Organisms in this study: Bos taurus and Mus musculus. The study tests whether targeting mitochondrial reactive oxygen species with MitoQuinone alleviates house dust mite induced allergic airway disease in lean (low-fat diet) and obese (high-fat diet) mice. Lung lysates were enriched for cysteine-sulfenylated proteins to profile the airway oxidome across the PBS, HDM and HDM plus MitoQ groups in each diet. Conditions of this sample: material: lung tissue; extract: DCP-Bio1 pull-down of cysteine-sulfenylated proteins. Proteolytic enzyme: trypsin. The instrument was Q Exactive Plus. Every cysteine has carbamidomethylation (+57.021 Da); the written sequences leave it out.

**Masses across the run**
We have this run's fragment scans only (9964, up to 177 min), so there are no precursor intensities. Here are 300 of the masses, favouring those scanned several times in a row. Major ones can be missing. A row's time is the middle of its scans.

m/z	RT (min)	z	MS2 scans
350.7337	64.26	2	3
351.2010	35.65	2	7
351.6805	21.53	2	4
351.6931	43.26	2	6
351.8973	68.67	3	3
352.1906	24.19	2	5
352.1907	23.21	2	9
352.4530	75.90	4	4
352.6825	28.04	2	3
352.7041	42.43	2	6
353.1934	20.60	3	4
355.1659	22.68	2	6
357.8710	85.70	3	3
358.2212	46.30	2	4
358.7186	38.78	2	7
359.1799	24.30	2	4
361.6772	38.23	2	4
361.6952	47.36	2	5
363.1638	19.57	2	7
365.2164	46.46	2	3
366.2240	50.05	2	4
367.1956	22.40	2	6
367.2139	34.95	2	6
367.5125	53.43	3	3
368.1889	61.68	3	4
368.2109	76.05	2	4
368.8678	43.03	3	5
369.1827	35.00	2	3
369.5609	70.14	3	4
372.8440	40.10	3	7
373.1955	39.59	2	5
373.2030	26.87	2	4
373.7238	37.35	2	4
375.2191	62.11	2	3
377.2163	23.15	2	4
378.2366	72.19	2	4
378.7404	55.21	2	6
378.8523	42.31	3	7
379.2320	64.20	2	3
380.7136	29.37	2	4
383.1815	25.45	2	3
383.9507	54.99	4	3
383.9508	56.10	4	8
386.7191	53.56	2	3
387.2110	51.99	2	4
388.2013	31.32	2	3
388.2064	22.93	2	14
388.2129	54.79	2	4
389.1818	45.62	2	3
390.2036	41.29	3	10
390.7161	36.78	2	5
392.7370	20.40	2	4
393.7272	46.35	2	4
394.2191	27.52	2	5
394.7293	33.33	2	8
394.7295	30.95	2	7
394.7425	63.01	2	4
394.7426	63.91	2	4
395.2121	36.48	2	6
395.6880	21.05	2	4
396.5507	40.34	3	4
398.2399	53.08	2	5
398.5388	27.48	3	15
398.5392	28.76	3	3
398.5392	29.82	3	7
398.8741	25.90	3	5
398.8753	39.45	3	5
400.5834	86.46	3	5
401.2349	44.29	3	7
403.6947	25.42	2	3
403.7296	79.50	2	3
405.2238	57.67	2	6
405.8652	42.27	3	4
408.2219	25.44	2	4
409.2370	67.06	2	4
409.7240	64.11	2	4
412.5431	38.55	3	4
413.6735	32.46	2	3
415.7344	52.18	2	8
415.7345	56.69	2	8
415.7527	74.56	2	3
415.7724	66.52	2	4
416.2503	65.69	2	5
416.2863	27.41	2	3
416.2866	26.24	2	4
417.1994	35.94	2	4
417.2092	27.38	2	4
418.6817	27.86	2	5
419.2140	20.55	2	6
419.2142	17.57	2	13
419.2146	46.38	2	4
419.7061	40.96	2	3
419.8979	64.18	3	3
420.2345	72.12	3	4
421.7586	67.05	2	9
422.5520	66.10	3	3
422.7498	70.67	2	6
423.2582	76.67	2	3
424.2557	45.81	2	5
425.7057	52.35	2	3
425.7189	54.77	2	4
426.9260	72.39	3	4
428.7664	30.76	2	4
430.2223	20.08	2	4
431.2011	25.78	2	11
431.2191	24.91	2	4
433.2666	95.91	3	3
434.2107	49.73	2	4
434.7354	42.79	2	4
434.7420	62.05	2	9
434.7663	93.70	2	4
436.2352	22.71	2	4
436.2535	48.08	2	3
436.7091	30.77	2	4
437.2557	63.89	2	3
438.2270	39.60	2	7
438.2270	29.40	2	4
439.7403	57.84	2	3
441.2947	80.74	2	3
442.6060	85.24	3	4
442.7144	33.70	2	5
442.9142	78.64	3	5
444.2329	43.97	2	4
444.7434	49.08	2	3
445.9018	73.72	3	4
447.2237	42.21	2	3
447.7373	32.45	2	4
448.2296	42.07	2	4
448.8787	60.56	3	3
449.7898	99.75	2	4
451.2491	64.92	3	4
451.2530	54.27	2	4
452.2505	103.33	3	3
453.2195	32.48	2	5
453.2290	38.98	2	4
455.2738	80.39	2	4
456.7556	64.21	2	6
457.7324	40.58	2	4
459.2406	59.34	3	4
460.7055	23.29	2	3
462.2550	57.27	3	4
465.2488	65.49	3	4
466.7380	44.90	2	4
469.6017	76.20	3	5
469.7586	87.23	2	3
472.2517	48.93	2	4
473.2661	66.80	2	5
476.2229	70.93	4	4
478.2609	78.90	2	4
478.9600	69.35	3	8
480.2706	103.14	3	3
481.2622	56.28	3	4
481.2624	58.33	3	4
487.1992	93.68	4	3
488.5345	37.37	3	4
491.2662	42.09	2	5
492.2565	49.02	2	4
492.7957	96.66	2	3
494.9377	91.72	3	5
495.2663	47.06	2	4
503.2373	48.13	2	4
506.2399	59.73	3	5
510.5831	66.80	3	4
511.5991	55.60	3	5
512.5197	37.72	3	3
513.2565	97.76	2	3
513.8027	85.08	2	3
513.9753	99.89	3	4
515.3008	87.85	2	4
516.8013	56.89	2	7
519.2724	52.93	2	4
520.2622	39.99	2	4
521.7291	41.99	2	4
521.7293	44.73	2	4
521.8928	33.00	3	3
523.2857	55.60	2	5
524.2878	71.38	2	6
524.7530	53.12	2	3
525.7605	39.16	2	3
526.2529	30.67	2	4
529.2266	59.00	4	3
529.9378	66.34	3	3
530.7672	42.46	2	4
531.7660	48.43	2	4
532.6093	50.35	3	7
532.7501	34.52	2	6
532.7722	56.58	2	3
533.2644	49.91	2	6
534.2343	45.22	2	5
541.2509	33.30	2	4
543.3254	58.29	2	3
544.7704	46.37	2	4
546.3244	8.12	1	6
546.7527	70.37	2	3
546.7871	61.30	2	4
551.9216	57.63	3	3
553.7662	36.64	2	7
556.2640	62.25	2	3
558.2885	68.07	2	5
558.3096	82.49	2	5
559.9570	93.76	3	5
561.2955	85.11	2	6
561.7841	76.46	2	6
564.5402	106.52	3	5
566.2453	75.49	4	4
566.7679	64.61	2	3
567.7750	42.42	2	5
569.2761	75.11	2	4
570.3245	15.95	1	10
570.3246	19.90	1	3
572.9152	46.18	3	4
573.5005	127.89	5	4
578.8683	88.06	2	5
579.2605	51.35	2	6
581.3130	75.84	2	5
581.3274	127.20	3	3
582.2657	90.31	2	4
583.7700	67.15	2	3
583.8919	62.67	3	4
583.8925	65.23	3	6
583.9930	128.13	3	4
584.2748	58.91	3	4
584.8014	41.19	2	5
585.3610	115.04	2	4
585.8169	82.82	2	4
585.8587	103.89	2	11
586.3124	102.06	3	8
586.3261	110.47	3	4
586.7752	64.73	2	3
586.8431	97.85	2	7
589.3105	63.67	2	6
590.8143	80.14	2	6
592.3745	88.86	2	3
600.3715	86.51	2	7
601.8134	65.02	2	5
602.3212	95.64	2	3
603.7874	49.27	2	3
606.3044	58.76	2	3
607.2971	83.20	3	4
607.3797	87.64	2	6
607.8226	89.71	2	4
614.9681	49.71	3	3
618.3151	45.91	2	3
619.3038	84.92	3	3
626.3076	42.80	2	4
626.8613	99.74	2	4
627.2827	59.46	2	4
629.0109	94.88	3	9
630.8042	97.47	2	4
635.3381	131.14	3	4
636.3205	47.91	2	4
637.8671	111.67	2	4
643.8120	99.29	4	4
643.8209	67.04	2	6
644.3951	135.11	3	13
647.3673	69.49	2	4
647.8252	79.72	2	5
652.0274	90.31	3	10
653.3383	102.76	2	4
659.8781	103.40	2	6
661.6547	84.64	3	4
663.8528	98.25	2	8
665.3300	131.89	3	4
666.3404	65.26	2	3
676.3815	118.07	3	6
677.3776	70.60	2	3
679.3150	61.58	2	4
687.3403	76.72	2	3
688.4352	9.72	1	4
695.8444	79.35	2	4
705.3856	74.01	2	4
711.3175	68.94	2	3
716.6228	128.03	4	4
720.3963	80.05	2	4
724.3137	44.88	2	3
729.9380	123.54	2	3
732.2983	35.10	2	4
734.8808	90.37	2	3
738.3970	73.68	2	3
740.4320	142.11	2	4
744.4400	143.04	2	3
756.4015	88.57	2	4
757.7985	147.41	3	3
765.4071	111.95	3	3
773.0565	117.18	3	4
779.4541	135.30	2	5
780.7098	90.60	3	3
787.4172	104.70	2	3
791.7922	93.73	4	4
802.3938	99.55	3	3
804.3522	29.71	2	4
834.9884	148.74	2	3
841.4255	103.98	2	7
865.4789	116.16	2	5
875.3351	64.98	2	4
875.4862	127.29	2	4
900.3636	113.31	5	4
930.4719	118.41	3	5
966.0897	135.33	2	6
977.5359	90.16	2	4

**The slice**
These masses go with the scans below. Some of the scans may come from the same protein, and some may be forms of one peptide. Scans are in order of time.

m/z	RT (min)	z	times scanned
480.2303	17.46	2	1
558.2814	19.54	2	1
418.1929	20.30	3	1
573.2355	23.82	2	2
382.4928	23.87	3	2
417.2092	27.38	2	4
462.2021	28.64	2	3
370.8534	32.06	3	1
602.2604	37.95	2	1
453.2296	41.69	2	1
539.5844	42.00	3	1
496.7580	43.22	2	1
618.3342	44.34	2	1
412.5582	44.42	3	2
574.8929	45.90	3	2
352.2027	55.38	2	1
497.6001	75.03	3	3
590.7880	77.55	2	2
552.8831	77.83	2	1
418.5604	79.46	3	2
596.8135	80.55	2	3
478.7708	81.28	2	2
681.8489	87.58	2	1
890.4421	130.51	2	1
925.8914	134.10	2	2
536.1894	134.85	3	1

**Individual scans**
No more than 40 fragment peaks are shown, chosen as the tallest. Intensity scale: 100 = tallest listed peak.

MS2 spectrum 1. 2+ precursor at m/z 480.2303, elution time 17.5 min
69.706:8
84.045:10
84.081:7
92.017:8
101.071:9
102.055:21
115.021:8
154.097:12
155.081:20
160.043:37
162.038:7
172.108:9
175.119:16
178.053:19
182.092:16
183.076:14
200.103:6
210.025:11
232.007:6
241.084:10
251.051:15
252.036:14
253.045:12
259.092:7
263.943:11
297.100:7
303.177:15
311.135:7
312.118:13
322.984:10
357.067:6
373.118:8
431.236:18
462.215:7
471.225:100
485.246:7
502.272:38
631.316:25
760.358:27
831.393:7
Candidate: QAEEAQQR 0.99
Protein: Laminin subunit beta-2 (Lamb2, Q61292)
Peak identities: 175.119 (y1) | 303.177 (y2) | 431.236 (y3) | 502.272 (y4) | 631.316 (y5) | 760.358 (y6) | 831.393 (y7) | 200.103 (b2) | 485.246 (y4-NH3) | 182.092 (b2-H2O) | 183.076 (b2-NH3) | 311.135 (b3-H2O) | 312.118 (b3-NH3) | 101.071 (a1) | 172.108 (a2) | 471.225 (p-H2O²⁺) | 241.084 (internal EE-H2O) | 259.092 (internal EE) | 84.045 (imm(E-H2O)) | 102.055 (imm(E))

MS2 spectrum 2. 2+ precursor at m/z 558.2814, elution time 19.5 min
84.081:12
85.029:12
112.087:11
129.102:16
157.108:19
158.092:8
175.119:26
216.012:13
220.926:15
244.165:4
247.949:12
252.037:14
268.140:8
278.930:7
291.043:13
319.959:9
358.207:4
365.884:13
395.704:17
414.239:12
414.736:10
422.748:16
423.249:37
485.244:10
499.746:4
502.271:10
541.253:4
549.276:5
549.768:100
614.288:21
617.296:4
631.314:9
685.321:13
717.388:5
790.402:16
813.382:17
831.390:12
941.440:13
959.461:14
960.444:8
Against scan 1, this peptide measures about 156.10 Da heavier. The peaks in common include scan 1's y1, y4, y5 and y7.
Candidate: RQAEEAQQR 0.99
Protein: Laminin subunit beta-2 (Lamb2, Q61292)
Peak identities: 175.119 (y1) | 502.271 (y4) | 631.314 (y5) | 831.390 (y7) | 959.461 (y8) | 485.244 (b4) | 614.288 (b5) | 685.321 (b6) | 813.382 (b7) | 941.440 (b8) | 157.108 (y1-H2O) | 158.092 (y1-NH3) | 268.140 (b2-NH3) | 549.276 (p-H2O²⁺) | 549.768 (p-NH3²⁺) | 112.087 (imm(R-NH3))

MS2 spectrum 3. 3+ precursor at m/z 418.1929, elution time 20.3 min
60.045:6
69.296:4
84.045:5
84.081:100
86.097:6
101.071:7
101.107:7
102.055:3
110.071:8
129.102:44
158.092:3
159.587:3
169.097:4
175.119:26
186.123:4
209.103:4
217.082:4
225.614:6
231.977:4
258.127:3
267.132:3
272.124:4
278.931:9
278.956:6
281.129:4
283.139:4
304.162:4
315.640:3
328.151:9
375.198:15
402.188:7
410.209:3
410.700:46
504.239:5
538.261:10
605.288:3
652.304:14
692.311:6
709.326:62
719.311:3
Candidate: HAHSQSTEAER 0.99
Protein: Laminin subunit beta-2 (Lamb2, Q61292)
Peak identities: 175.119 (y1) | 304.162 (y2) | 375.198 (y3) | 504.239 (y4) | 605.288 (y5) | 209.103 (b2) | 281.129 (b5²⁺) | 158.092 (y1-NH3) | 328.151 (b3-H2O) | 272.124 (b5-H2O²⁺) | 315.640 (b6-H2O²⁺) | 60.045 (imm(S)) | 84.045 (imm(E-H2O)) | 101.071 (imm(Q)) | 102.055 (imm(E)) | 110.071 (imm(H))

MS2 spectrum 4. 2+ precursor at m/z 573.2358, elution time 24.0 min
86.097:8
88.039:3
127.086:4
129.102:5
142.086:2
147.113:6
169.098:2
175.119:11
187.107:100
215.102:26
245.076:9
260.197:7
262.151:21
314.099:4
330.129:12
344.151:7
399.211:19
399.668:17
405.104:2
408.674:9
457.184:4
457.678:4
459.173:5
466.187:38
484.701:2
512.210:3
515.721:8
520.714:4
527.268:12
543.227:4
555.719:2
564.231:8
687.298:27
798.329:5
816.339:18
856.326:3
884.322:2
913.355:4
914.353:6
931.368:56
Candidate: DVDECQHSR 0.99
Protein: Nidogen-1 (Nid1, P10493)
Peak identities: 175.119 (y1) | 262.151 (y2) | 399.211 (y3) | 527.268 (y4) | 687.298 (y5) | 344.151 (y5²⁺) | 816.339 (y6) | 408.674 (y6²⁺) | 931.368 (y7) | 466.187 (y7²⁺) | 515.721 (y8²⁺) | 215.102 (b2) | 330.129 (b3) | 459.173 (b4) | 884.322 (b7) | 798.329 (y6-H2O) | 399.668 (y6-H2O²⁺) | 913.355 (y7-H2O) | 457.184 (y7-H2O²⁺) | 457.678 (y7-NH3²⁺) | 88.039 (a1) | 187.107 (a2) | 856.326 (a7) | 564.231 (p-H2O²⁺) | 245.076 (internal DE) | 405.104 (internal DEC)

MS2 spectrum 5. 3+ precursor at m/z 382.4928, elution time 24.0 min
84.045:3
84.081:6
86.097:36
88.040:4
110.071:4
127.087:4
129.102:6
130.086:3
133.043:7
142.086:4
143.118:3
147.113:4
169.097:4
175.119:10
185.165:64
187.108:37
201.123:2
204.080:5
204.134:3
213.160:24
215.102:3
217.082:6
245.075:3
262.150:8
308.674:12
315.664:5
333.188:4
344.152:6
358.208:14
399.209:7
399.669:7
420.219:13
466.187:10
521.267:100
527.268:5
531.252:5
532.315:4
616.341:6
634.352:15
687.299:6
Same neutral mass as scan 4, at another charge and at about the same time. Recurring here: scan 4's b2, y1, y2, y3, y4, y5, y5²⁺ and y7²⁺.
Candidate: DVDECQHSR 0.99
Protein: Nidogen-1 (Nid1, P10493)
Peak identities: 175.119 (y1) | 262.150 (y2) | 399.209 (y3) | 527.268 (y4) | 687.299 (y5) | 344.152 (y5²⁺) | 466.187 (y7²⁺) | 215.102 (b2) | 399.669 (y6-H2O²⁺) | 88.040 (a1) | 187.108 (a2) | 84.045 (imm(E-H2O)) | 110.071 (imm(H)) | 133.043 (imm(C(cam)))

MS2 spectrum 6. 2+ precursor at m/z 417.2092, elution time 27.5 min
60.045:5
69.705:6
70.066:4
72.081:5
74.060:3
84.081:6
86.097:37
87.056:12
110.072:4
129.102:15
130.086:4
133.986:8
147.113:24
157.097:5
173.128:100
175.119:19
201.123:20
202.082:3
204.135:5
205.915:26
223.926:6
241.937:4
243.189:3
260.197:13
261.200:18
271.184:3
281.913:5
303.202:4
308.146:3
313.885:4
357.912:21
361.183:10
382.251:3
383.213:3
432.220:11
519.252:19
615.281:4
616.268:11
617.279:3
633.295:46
Candidate: SLNSAGER 0.99
Protein: Laminin subunit beta-2 (Lamb2, Q61292)
Peak identities: 175.119 (y1) | 361.183 (y3) | 432.220 (y4) | 519.252 (y5) | 633.295 (y6) | 201.123 (b2) | 615.281 (y6-H2O) | 616.268 (y6-NH3) | 308.146 (y6-H2O²⁺) | 60.045 (a1) | 173.128 (a2) | 202.082 (internal NS) | 86.097 (imm(L/I)) | 87.056 (imm(N))

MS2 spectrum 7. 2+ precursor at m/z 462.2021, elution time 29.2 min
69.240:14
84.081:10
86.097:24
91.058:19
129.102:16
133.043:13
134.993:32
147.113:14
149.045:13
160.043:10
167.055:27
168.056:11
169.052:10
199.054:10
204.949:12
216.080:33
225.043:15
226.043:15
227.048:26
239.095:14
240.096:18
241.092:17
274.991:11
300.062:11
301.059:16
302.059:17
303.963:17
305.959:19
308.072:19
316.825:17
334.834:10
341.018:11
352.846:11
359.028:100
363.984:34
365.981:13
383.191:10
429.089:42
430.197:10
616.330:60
Candidate: CM(ox)PGEVSK 0.90
Protein: Nidogen-1 (Nid1, P10493)
Peak identities: 147.113 (y1) | 616.330 (y6) | 308.072 (b2) | 129.102 (y1-H2O) | 133.043 (a1) | 84.081 (imm(K-NH3))

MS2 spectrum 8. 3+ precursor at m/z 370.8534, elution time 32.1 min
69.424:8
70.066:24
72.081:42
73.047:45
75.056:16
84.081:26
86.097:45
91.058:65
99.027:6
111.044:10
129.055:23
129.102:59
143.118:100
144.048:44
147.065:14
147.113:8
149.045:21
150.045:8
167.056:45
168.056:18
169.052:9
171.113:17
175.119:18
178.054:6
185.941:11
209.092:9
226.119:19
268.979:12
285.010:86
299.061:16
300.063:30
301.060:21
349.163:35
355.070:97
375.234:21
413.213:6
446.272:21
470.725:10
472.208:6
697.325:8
Candidate: GIDKPQCHR 0.99
Protein: Laminin subunit beta-2 (Lamb2, Q61292)
Peak identities: 175.119 (y1) | 472.208 (y3) | 697.325 (y5) | 349.163 (y5²⁺) | 413.213 (y6²⁺) | 470.725 (y7²⁺) | 171.113 (b2) | 143.118 (a2) | 70.066 (imm(P)) | 84.081 (imm(K-NH3)) | 86.097 (imm(L/I))

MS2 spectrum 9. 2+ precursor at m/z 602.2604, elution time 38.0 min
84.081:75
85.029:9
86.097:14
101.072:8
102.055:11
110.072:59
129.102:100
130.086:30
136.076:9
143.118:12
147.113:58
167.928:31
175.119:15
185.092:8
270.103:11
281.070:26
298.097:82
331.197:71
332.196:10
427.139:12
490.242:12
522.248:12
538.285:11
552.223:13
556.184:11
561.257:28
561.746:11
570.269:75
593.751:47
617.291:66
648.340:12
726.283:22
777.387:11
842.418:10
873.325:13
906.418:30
Candidate: CHEEGLM(ox)PSK 0.99
Protein: Laminin subunit beta-2 (Lamb2, Q61292)
Peak identities: 147.113 (y1) | 331.197 (y3) | 648.340 (y6) | 777.387 (y7) | 906.418 (y8) | 522.248 (y9²⁺) | 298.097 (b2) | 427.139 (b3) | 556.184 (b4) | 726.283 (b6) | 873.325 (b7) | 129.102 (y1-H2O) | 130.086 (y1-NH3) | 270.103 (a2) | 593.751 (p-NH3²⁺) | 185.092 (internal PS) | 84.081 (imm(K-NH3)) | 86.097 (imm(L/I)) | 102.055 (imm(E)) | 110.072 (imm(H))

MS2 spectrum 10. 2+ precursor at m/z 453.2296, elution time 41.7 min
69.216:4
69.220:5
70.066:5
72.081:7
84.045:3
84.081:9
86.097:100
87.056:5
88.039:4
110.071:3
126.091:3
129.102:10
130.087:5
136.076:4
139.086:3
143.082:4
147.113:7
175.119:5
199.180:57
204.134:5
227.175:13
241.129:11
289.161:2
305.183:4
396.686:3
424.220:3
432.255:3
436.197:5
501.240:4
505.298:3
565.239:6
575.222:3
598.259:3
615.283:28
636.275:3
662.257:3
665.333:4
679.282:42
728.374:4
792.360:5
Candidate: LLNEM(ox)NR 0.99
Protein: Dipeptidase 1 (Dpep1, P31428)
Peak identities: 175.119 (y1) | 289.161 (y2) | 436.197 (y3) | 565.239 (y4) | 679.282 (y5) | 792.360 (y6) | 396.686 (y6²⁺) | 227.175 (b2) | 501.240 (y4-CH4SO) | 615.283 (y5-CH4SO) | 662.257 (y5-NH3) | 199.180 (a2) | 84.045 (imm(E-H2O)) | 86.097 (imm(L/I)) | 87.056 (imm(N))

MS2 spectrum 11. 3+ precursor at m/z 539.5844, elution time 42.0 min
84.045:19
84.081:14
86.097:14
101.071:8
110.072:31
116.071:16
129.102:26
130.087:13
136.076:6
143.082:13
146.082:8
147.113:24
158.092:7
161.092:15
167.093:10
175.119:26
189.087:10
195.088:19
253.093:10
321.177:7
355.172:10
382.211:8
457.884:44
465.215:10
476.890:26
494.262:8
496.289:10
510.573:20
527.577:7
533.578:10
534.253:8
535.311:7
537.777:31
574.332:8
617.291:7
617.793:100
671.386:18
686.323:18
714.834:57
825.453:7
Candidate: STGHCSCRPGVSGVR 0.99
Protein: Laminin subunit beta-2 (Lamb2, Q61292)
Peak identities: 175.119 (y1) | 574.332 (y6) | 671.386 (y7) | 494.262 (y9²⁺) | 537.777 (y10²⁺) | 617.793 (y11²⁺) | 686.323 (y12²⁺) | 457.884 (y12³⁺) | 714.834 (y13²⁺) | 476.890 (y13³⁺) | 510.573 (y14³⁺) | 189.087 (b2) | 158.092 (y1-NH3) | 161.092 (a2) | 533.578 (p-H2O³⁺) | 167.093 (internal GH-CO) | 195.088 (internal GH) | 110.072 (imm(H))

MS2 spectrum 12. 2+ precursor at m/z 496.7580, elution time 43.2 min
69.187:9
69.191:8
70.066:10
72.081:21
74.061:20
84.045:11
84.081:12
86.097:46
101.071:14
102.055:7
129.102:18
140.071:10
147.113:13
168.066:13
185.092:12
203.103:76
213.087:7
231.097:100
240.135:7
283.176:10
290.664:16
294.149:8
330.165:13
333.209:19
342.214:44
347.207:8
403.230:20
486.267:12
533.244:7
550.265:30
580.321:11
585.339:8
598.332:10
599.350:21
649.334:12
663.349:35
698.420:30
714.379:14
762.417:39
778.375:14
Candidate: TEVLM(ox)GAQK 0.99
Protein: Laminin subunit beta-2 (Lamb2, Q61292)
Peak identities: 147.113 (y1) | 403.230 (y4) | 550.265 (y5) | 663.349 (y6) | 762.417 (y7) | 231.097 (b2) | 330.165 (b3) | 129.102 (y1-H2O) | 486.267 (y5-CH4SO) | 533.244 (y5-NH3) | 599.350 (y6-CH4SO) | 698.420 (y7-CH4SO) | 213.087 (b2-H2O) | 74.061 (a1) | 203.103 (a2) | 72.081 (imm(V)) | 84.045 (imm(E-H2O)) | 84.081 (imm(K-NH3)) | 86.097 (imm(L/I)) | 101.071 (imm(Q)) | 102.055 (imm(E))

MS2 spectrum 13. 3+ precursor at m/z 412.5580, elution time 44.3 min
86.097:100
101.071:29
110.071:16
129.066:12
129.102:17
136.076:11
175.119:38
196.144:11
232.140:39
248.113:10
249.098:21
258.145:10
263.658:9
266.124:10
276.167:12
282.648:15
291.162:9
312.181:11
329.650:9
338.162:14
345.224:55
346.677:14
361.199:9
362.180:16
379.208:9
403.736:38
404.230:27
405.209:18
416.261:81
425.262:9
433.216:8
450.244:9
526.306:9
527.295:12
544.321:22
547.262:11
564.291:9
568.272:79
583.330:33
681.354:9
Candidate: QHLANQQALGR 0.99
Protein: Laminin subunit beta-2 (Lamb2, Q61292)
Peak identities: 175.119 (y1) | 232.140 (y2) | 345.224 (y3) | 416.261 (y4) | 544.321 (y5) | 266.124 (b2) | 379.208 (b3) | 450.244 (b4) | 564.291 (b5) | 282.648 (b5²⁺) | 346.677 (b6²⁺) | 527.295 (y5-NH3) | 248.113 (b2-H2O) | 249.098 (b2-NH3) | 361.199 (b3-H2O) | 362.180 (b3-NH3) | 433.216 (b4-NH3) | 547.262 (b5-NH3) | 338.162 (b6-NH3²⁺) | 101.071 (a1) | 86.097 (imm(L/I)) | 110.071 (imm(H))
Probably mixed in: SGIYETR/2 at m/z 413.21, with 258.145 (b3) | 276.167 (y2) | 405.209 (y3) | 568.272 (y4) | 681.354 (y5)

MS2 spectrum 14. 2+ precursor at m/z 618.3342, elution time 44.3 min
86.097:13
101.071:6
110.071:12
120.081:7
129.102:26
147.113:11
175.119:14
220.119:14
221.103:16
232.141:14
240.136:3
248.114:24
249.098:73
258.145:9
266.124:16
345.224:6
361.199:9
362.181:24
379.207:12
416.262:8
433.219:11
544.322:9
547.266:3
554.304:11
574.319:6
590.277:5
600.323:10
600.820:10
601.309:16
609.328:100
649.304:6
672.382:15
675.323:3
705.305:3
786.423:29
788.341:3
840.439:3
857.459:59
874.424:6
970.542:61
The same neutral mass as scan 13, in a different charge state and at about the same time. The peaks in common include scan 13's b2, b3, y1, y2, y3, y4 and y5.
Candidate: QHLANQQALGR 0.99
Protein: Laminin subunit beta-2 (Lamb2, Q61292)
Peak identities: 175.119 (y1) | 232.141 (y2) | 345.224 (y3) | 416.262 (y4) | 544.322 (y5) | 672.382 (y6) | 786.423 (y7) | 857.459 (y8) | 970.542 (y9) | 554.304 (y10²⁺) | 266.124 (b2) | 379.207 (b3) | 840.439 (y8-NH3) | 248.114 (b2-H2O) | 249.098 (b2-NH3) | 361.199 (b3-H2O) | 362.181 (b3-NH3) | 433.219 (b4-NH3) | 547.266 (b5-NH3) | 675.323 (b6-NH3) | 874.424 (b8-NH3) | 101.071 (a1) | 609.328 (p-H2O²⁺) | 86.097 (imm(L/I)) | 110.071 (imm(H))

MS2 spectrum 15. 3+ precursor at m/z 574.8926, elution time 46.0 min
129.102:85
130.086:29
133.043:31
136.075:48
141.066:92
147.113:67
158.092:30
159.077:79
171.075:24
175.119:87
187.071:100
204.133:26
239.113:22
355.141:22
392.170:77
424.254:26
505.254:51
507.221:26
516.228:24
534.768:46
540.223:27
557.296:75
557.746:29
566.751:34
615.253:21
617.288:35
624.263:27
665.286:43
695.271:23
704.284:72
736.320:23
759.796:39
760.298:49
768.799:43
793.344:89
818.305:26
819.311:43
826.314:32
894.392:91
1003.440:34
Candidate: ADECDTHTGACLGCR 0.99
Protein: Laminin subunit beta-2 (Lamb2, Q61292)
Peak identities: 175.119 (y1) | 392.170 (y3) | 505.254 (y4) | 665.286 (y5) | 736.320 (y6) | 793.344 (y7) | 894.392 (y8) | 516.228 (y9²⁺) | 566.751 (y10²⁺) | 624.263 (y11²⁺) | 704.284 (y12²⁺) | 768.799 (y13²⁺) | 826.314 (y14²⁺) | 187.071 (b2) | 158.092 (y1-NH3) | 507.221 (y9-H2O²⁺) | 557.746 (y10-H2O²⁺) | 615.253 (y11-H2O²⁺) | 695.271 (y12-H2O²⁺) | 759.796 (y13-H2O²⁺) | 760.298 (y13-NH3²⁺) | 159.077 (a2) | 239.113 (internal TH) | 133.043 (imm(C(cam)))

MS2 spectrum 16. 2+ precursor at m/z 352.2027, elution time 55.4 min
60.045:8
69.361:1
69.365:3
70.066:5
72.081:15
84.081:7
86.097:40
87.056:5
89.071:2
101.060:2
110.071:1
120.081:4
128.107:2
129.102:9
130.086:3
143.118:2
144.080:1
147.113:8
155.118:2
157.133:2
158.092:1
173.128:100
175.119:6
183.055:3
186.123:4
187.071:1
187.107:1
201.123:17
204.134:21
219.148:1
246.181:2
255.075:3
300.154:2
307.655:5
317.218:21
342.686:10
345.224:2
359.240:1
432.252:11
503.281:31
Candidate: not identified

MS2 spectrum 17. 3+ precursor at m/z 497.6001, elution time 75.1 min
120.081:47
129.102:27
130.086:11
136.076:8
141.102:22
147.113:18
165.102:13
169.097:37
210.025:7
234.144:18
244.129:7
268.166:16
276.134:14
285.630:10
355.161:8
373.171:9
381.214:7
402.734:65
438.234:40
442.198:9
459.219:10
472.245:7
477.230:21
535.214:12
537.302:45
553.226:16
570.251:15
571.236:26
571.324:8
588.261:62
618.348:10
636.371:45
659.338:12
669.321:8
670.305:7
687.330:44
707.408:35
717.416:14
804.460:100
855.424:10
Candidate: KDESQVPAVVGFSK 0.99
Protein: Nidogen-1 (Nid1, P10493)
Peak identities: 147.113 (y1) | 234.144 (y2) | 381.214 (y3) | 438.234 (y4) | 537.302 (y5) | 636.371 (y6) | 707.408 (y7) | 804.460 (y8) | 402.734 (y8²⁺) | 244.129 (b2) | 373.171 (b3) | 588.261 (b5) | 687.330 (b6) | 855.424 (b8) | 129.102 (y1-H2O) | 130.086 (y1-NH3) | 355.161 (b3-H2O) | 570.251 (b5-H2O) | 571.236 (b5-NH3) | 285.630 (b5-H2O²⁺) | 669.321 (b6-H2O) | 670.305 (b6-NH3) | 659.338 (a6) | 141.102 (internal PA-CO) | 169.097 (internal PA) | 268.166 (internal VPA) | 571.324 (internal PAVVGF) | 120.081 (imm(F))

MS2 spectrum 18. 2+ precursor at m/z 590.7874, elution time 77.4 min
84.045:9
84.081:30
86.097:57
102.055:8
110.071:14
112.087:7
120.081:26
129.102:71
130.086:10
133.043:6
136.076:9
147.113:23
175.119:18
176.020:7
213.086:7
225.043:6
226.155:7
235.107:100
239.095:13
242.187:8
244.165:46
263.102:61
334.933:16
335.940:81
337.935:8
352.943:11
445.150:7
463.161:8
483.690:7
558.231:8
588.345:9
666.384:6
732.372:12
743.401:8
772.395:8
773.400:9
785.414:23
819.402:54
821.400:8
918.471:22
Candidate: DFVSCNTLPK 0.99
Protein: Myeloperoxidase (Mpo, P11247)
Peak identities: 147.113 (y1) | 244.165 (y2) | 732.372 (y6) | 819.402 (y7) | 918.471 (y8) | 263.102 (b2) | 129.102 (y1-H2O) | 130.086 (y1-NH3) | 226.155 (y2-H2O) | 235.107 (a2) | 463.161 (internal SCNT) | 84.081 (imm(K-NH3)) | 86.097 (imm(L/I)) | 120.081 (imm(F)) | 133.043 (imm(C(cam)))

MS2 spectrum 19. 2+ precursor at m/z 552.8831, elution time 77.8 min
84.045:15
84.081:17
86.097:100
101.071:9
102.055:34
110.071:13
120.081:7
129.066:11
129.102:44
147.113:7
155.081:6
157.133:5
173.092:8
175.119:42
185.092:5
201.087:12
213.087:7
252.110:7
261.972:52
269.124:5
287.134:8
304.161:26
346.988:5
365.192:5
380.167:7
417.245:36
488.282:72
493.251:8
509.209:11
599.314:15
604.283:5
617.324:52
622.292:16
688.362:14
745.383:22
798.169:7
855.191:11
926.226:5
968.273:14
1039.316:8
Candidate: unknown

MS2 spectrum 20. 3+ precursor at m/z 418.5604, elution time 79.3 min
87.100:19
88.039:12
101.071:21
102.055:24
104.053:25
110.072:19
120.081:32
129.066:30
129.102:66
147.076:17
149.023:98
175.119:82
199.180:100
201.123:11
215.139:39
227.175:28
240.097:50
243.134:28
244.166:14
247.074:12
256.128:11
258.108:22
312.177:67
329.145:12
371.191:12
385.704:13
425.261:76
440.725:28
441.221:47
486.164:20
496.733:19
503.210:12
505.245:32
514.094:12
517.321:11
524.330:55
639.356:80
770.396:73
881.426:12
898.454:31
Candidate: ILEQMDVIHR 0.99
Protein: Dipeptidase 1 (Dpep1, P31428)
Peak identities: 175.119 (y1) | 312.177 (y2) | 425.261 (y3) | 524.330 (y4) | 639.356 (y5) | 770.396 (y6) | 385.704 (y6²⁺) | 898.454 (y7) | 227.175 (b2) | 881.426 (y7-NH3) | 440.725 (y7-H2O²⁺) | 441.221 (y7-NH3²⁺) | 505.245 (y8-H2O²⁺) | 199.180 (a2) | 215.139 (internal LE-CO) | 240.097 (internal EQ-H2O) | 243.134 (internal LE) | 247.074 (internal MD) | 258.108 (internal EQ) | 371.191 (internal LEQ) | 88.039 (imm(D)) | 101.071 (imm(Q)) | 102.055 (imm(E)) | 104.053 (imm(M)) | 110.072 (imm(H))

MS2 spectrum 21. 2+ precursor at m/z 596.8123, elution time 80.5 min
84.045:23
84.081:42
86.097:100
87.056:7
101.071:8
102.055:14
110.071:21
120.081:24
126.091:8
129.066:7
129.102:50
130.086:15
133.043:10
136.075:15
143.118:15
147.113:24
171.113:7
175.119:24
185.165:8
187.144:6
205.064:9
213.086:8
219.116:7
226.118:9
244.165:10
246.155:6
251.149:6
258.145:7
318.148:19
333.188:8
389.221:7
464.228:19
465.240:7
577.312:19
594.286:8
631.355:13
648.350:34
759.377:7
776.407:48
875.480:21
Candidate: LGM(ox)VQAIMSAR 0.99
Protein: Laminin subunit beta-2 (Lamb2, Q61292)
Peak identities: 175.119 (y1) | 246.155 (y2) | 333.188 (y3) | 464.228 (y4) | 577.312 (y5) | 648.350 (y6) | 776.407 (y7) | 875.480 (y8) | 171.113 (b2) | 318.148 (b3) | 759.377 (y7-NH3) | 143.118 (a2) | 205.064 (internal GM(ox)) | 84.045 (imm(Q-NH3)) | 86.097 (imm(L/I)) | 101.071 (imm(Q))

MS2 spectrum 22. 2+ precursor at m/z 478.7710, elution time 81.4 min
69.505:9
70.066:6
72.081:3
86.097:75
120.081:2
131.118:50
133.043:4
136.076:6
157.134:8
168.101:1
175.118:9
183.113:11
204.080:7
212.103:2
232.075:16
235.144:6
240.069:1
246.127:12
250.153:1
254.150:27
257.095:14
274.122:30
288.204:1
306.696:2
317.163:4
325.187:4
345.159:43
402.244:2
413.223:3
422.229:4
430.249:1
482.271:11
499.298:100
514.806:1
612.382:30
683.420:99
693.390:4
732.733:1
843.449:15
Candidate: LCAIPNLR 0.99
Protein: Albumin (Alb, P07724)
Peak identities: 175.118 (y1) | 288.204 (y2) | 402.244 (y3) | 499.298 (y4) | 250.153 (y4²⁺) | 612.382 (y5) | 306.696 (y5²⁺) | 683.420 (y6) | 843.449 (y7) | 422.229 (y7²⁺) | 274.122 (b2) | 345.159 (b3) | 482.271 (y4-NH3) | 246.127 (a2) | 317.163 (a3) | 204.080 (internal CA-CO) | 212.103 (internal PN) | 232.075 (internal CA) | 325.187 (internal IPN) | 70.066 (imm(P)) | 86.097 (imm(L/I)) | 133.043 (imm(C(cam)))

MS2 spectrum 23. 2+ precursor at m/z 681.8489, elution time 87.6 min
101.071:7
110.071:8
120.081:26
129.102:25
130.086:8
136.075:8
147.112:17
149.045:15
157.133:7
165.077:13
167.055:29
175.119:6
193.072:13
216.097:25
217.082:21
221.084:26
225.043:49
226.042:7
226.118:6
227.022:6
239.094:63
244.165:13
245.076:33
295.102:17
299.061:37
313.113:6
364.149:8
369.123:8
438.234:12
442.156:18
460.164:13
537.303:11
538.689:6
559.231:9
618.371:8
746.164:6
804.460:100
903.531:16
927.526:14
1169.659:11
Compared with scan 17, this peptide measures about 128.10 Da lighter. The peaks in common include that scan's y1, y4, y5 and y8. Shifted by that mass: scan 17's b3 to 245.076 (b2 here), b5 to 460.164 (b4 here), b6 to 559.231 (b5 here).
Candidate: DESQVPAVVGFSK 0.99
Protein: Nidogen-1 (Nid1, P10493)
Peak identities: 147.112 (y1) | 438.234 (y4) | 537.303 (y5) | 804.460 (y8) | 903.531 (y9) | 245.076 (b2) | 460.164 (b4) | 559.231 (b5) | 129.102 (y1-H2O) | 130.086 (y1-NH3) | 442.156 (b4-H2O) | 217.082 (a2) | 101.071 (imm(Q)) | 120.081 (imm(F))

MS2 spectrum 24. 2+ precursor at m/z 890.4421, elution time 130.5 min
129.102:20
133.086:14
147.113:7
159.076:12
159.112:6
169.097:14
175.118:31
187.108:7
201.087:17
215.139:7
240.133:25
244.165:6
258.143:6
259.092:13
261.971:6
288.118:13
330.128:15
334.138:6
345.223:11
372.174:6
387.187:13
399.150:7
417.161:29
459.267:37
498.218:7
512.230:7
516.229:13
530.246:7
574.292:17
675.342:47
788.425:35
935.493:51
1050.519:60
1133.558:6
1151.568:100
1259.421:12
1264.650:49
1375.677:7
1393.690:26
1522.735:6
Candidate: unknown

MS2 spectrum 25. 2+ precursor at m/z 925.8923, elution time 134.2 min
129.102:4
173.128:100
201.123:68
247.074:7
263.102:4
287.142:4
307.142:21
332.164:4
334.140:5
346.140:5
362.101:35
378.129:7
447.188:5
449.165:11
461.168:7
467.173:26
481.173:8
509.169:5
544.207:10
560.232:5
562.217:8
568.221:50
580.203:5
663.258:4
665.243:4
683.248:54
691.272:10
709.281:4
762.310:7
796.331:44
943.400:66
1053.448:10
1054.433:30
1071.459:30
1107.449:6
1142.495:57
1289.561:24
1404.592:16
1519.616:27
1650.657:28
Candidate: TVMDDFAQFLDTCCK 0.99
Protein: Albumin (Alb, P07724)
Peak identities: 307.142 (y2) | 467.173 (y3) | 568.221 (y4) | 683.248 (y5) | 796.331 (y6) | 943.400 (y7) | 1071.459 (y8) | 1142.495 (y9) | 1289.561 (y10) | 1404.592 (y11) | 1519.616 (y12) | 1650.657 (y13) | 201.123 (b2) | 332.164 (b3) | 447.188 (b4) | 562.217 (b5) | 709.281 (b6) | 129.102 (y1-H2O) | 449.165 (y3-H2O) | 665.243 (y5-H2O) | 1053.448 (y8-H2O) | 1054.433 (y8-NH3) | 544.207 (b5-H2O) | 691.272 (b6-H2O) | 762.310 (b7-H2O) | 173.128 (a2) | 247.074 (internal MD) | 263.102 (internal DF) | 334.140 (internal DFA) | 346.140 (internal VMD) | 362.101 (internal MDD) | 378.129 (internal DDF) | 461.168 (internal VMDD) | 509.169 (internal MDDF)

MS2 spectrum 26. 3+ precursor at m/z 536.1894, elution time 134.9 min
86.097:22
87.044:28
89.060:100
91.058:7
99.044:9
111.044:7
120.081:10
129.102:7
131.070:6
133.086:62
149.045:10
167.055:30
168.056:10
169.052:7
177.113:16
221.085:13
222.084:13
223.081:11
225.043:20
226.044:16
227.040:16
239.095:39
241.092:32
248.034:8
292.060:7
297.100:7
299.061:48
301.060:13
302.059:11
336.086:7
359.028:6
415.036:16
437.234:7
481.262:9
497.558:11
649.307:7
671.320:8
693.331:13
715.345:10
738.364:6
Candidate: no reliable match

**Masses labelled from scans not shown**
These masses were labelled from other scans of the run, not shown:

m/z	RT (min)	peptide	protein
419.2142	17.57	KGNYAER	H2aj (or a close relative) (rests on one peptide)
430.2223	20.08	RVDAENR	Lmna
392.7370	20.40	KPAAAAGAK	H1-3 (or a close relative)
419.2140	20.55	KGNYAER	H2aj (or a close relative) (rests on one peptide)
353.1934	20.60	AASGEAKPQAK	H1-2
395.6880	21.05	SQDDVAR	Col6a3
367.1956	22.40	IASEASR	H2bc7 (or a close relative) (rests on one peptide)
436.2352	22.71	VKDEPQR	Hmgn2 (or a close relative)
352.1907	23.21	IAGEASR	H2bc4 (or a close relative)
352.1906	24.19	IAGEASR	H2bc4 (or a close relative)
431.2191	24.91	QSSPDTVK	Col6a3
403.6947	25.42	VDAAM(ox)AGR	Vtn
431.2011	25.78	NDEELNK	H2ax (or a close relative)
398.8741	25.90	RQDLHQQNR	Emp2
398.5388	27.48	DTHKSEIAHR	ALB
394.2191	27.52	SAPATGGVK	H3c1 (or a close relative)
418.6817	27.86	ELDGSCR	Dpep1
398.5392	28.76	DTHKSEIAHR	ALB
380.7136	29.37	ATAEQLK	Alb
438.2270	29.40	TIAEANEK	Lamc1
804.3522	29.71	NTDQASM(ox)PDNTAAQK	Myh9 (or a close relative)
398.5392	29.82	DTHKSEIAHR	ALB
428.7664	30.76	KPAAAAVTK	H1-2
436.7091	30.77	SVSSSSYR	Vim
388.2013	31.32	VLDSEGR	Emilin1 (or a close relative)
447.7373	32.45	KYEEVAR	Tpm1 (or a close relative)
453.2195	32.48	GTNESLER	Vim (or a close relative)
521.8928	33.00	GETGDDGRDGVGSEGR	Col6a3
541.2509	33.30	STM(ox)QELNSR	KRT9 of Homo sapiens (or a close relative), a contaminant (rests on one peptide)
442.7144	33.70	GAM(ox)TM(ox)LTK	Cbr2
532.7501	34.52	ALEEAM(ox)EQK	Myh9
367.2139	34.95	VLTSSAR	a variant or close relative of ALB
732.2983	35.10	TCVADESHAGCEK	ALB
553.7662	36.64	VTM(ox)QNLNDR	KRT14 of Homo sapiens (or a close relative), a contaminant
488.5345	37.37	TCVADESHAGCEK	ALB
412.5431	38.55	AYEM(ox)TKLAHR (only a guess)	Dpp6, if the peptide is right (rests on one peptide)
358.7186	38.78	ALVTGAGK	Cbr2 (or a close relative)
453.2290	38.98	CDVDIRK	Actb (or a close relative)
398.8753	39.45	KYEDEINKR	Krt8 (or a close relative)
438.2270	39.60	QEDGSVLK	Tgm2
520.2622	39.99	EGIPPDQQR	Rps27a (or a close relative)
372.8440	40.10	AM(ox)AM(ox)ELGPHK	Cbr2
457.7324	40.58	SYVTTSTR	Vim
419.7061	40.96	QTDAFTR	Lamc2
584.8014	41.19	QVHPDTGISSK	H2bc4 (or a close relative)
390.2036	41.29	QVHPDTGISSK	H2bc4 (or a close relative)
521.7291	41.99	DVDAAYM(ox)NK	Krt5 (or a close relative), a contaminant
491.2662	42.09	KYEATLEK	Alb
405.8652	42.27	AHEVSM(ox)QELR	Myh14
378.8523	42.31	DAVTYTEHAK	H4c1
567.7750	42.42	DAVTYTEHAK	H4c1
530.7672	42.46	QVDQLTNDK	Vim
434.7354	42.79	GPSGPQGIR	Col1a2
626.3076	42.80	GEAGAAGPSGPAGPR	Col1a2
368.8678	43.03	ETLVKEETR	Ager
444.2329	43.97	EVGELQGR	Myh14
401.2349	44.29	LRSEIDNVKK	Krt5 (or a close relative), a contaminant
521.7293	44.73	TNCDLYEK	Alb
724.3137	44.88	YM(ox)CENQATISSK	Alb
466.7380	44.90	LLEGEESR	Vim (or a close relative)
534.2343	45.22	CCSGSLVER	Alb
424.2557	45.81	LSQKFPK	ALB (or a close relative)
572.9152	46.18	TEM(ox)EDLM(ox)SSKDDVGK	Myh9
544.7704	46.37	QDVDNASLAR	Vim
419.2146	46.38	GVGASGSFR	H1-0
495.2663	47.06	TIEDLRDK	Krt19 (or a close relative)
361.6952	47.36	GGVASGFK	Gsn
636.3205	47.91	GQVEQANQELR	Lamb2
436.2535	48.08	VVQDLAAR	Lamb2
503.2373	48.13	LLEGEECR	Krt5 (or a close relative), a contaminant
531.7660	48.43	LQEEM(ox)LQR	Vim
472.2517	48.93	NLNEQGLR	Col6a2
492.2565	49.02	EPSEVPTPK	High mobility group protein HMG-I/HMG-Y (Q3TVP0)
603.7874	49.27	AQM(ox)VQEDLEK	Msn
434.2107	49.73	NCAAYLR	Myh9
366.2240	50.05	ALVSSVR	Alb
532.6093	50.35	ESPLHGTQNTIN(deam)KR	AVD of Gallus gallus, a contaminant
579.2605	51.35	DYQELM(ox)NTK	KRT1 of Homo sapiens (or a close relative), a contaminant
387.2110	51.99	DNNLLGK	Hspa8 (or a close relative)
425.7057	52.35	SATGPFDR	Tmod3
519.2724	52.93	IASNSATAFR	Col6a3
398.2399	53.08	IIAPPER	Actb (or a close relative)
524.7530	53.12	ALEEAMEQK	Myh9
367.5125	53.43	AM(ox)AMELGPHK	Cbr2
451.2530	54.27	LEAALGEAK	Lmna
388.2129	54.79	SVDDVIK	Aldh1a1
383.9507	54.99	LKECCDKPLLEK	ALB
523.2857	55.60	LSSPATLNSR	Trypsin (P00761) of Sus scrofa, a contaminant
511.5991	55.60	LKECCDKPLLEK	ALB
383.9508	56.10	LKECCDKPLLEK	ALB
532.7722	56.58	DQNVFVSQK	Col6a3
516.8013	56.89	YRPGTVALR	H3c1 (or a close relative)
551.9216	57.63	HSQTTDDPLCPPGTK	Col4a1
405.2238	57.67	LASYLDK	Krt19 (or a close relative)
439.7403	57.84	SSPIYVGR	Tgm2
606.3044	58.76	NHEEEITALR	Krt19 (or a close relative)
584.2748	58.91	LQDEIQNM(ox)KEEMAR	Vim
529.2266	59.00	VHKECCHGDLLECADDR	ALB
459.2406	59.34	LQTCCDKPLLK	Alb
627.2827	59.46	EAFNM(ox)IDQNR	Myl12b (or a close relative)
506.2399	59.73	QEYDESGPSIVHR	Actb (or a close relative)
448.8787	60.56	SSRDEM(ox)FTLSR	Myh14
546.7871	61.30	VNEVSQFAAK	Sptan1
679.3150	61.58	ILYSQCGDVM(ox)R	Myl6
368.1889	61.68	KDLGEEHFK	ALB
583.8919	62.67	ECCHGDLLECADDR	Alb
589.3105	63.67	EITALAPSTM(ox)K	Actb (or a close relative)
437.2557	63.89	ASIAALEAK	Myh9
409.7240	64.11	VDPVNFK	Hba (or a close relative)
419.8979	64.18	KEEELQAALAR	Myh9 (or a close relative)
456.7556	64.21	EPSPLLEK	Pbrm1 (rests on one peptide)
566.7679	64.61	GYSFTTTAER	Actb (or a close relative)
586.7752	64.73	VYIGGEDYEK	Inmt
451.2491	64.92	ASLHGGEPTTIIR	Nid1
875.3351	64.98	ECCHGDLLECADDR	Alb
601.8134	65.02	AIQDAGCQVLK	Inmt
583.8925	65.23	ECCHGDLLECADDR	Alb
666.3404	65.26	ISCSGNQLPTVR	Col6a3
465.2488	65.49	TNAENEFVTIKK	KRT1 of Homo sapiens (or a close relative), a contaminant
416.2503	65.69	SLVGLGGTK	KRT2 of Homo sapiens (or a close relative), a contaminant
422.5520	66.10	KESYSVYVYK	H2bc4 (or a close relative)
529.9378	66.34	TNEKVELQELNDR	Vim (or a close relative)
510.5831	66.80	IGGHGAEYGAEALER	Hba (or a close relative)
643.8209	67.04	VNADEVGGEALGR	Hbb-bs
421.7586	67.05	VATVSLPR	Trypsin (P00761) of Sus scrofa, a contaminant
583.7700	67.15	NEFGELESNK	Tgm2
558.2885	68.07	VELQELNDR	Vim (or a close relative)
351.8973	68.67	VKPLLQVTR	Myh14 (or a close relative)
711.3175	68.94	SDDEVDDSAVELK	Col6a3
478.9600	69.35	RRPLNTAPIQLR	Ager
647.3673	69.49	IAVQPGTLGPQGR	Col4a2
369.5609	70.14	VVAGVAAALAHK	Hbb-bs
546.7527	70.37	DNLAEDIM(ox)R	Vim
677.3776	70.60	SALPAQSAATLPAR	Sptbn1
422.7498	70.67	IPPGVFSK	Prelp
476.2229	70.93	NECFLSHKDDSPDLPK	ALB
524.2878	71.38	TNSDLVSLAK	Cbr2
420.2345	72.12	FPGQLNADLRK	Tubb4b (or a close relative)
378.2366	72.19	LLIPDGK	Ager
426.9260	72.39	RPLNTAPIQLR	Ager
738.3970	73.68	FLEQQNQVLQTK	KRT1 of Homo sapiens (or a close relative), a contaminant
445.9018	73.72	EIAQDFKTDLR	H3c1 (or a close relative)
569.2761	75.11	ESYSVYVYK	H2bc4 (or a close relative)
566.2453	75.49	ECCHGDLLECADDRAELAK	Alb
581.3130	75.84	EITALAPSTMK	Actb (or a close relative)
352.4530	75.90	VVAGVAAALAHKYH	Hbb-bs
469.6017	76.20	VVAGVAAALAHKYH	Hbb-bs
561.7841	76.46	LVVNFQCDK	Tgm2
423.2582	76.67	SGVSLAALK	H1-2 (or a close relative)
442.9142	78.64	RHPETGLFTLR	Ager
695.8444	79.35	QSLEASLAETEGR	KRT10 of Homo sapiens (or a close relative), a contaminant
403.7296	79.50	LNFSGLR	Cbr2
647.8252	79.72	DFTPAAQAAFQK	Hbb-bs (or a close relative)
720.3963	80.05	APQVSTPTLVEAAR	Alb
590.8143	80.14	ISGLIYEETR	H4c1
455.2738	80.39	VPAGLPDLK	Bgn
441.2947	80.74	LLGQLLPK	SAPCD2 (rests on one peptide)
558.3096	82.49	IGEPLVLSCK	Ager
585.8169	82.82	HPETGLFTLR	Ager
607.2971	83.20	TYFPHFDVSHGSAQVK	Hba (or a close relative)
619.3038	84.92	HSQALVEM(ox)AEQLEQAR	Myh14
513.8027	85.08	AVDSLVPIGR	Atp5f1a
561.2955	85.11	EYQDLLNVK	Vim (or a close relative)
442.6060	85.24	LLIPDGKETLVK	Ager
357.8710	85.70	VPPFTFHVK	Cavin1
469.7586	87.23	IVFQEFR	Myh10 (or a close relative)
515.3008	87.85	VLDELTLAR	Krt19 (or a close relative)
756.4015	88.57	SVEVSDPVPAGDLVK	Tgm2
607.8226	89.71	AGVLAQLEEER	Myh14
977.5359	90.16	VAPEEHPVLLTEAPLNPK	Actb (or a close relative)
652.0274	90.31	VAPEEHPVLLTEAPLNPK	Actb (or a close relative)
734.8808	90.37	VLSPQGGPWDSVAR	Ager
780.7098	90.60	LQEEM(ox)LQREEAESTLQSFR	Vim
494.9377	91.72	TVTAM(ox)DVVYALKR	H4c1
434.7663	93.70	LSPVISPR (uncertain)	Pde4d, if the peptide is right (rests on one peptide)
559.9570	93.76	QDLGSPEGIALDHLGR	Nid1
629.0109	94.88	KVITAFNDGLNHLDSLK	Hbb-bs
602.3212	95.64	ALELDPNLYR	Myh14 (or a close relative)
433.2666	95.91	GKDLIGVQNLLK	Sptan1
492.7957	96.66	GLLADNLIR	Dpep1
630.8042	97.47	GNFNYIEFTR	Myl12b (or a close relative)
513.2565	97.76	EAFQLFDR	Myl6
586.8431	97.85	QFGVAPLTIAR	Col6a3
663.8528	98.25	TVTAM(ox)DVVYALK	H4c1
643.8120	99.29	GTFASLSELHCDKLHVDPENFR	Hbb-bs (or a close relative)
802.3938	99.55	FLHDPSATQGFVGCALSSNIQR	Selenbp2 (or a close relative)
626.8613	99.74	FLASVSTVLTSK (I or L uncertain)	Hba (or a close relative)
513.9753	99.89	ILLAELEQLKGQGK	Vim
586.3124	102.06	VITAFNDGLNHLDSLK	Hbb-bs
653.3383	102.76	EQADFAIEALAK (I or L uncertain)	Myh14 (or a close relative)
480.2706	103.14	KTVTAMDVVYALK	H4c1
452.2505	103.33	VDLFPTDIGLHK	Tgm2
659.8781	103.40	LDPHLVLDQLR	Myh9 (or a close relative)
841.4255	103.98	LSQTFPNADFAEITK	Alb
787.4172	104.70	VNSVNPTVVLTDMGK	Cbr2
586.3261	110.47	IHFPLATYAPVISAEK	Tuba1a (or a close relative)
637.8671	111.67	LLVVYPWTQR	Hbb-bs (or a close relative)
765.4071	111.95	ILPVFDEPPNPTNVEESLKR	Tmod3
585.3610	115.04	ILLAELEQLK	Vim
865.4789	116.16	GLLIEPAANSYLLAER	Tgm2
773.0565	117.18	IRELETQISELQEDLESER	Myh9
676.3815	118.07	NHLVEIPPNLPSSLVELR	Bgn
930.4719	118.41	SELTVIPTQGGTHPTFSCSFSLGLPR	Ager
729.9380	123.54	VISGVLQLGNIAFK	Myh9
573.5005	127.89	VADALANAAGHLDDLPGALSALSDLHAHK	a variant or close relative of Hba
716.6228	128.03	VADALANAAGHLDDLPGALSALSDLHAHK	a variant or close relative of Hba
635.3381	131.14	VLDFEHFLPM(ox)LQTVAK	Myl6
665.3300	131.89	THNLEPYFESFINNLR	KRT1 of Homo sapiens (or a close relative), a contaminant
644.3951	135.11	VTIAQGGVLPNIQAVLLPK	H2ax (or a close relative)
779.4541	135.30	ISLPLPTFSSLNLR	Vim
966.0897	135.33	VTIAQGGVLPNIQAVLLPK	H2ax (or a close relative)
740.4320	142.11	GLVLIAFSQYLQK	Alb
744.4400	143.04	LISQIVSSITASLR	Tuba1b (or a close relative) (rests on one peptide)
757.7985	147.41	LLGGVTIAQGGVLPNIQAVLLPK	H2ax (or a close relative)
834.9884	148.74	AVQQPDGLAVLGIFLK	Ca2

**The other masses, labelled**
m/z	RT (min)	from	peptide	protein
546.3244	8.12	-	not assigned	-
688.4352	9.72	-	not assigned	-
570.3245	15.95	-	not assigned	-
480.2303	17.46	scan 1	QAEEAQQR	Lamb2
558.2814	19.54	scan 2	RQAEEAQQR	Lamb2
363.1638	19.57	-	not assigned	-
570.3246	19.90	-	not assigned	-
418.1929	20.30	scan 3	HAHSQSTEAER	Lamb2
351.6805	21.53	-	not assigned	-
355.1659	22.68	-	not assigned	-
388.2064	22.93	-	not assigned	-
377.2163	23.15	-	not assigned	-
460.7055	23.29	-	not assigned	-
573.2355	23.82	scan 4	DVDECQHSR	Nid1
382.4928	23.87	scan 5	DVDECQHSR	Nid1
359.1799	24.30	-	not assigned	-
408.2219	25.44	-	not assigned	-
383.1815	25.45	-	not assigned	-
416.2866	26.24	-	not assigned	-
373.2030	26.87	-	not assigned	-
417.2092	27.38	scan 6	SLNSAGER	Lamb2
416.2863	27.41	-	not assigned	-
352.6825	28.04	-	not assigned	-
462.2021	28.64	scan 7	CM(ox)PGEVSK	Nid1
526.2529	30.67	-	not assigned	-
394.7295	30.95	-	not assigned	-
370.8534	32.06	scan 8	GIDKPQCHR	Lamb2
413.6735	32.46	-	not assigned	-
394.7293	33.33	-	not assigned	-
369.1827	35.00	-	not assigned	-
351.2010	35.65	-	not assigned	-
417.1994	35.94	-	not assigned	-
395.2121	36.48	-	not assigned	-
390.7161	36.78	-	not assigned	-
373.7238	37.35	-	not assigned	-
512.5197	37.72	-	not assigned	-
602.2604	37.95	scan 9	CHEEGLM(ox)PSK	Lamb2
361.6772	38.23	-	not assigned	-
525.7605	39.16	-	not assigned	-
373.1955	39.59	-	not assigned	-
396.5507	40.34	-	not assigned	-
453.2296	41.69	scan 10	LLNEM(ox)NR	Dpep1
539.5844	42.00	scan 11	STGHCSCRPGVSGVR	Lamb2
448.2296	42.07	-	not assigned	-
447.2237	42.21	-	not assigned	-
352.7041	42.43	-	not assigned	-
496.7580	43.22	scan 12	TEVLM(ox)GAQK	Lamb2
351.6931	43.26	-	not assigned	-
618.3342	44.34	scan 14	QHLANQQALGR	Lamb2
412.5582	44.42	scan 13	QHLANQQALGR	Lamb2
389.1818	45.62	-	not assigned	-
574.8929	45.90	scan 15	ADECDTHTGACLGCR	Lamb2
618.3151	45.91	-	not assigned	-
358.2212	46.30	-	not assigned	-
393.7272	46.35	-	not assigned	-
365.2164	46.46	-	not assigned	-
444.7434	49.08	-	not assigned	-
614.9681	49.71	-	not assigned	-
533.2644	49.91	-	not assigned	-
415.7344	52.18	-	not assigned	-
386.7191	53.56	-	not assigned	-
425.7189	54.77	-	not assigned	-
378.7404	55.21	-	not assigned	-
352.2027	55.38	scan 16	not assigned	-
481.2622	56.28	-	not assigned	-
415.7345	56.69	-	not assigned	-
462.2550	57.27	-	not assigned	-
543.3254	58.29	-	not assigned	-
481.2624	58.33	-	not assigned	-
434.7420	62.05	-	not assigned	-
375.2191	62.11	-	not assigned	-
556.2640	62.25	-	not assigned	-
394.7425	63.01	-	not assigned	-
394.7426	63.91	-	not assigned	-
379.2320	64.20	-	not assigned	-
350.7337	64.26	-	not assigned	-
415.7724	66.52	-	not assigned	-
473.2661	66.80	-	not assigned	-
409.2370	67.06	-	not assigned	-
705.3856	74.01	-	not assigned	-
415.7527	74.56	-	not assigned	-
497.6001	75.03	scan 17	KDESQVPAVVGFSK	Nid1
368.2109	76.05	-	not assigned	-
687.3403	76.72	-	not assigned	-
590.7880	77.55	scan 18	DFVSCNTLPK	Mpo
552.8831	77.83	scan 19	not assigned	-
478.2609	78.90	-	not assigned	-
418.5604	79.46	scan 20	ILEQMDVIHR	Dpep1
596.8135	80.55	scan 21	LGM(ox)VQAIMSAR	Lamb2
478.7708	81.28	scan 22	LCAIPNLR	Alb
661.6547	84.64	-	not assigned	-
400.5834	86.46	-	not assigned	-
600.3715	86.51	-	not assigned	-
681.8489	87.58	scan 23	DESQVPAVVGFSK	Nid1
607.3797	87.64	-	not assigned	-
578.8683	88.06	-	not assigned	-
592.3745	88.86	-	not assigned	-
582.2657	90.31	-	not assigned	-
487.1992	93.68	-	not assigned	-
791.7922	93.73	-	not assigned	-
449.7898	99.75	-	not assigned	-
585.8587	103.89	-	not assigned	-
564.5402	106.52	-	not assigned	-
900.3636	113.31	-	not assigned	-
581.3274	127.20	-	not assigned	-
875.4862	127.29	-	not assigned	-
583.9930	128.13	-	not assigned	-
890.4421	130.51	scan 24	not assigned	-
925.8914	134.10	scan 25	TVMDDFAQFLDTCCK	Alb
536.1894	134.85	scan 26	not assigned	-

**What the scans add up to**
- Scans 1, 2, 3, 6, 8, 9, 11, 12, 13, 14, 15 and 21: 11 peptides of Laminin subunit beta-2 (Lamb2, Q61292). These scans cover residues 750-759, 884-898, 1150-1173, 1239-1249, 1336-1346, 1369-1377, 1383-1393, 1483-1491 and 1653-1660 of its 1799 residues.
- Scans 4, 5, 7, 17 and 23: 4 peptides of Nidogen-1 (Nid1, P10493). These scans cover residues 210-223, 800-808 and 837-844 of its 1245 residues.
- Scans 10 and 20: 2 peptides of Dipeptidase 1 (Dpep1, P31428). These scans cover residues 98-107 and 199-205 of its 410 residues.
- Scans 22 and 25: 2 peptides of Albumin (Alb, P07724). These scans cover residues 98-105 and 570-584 of its 608 residues.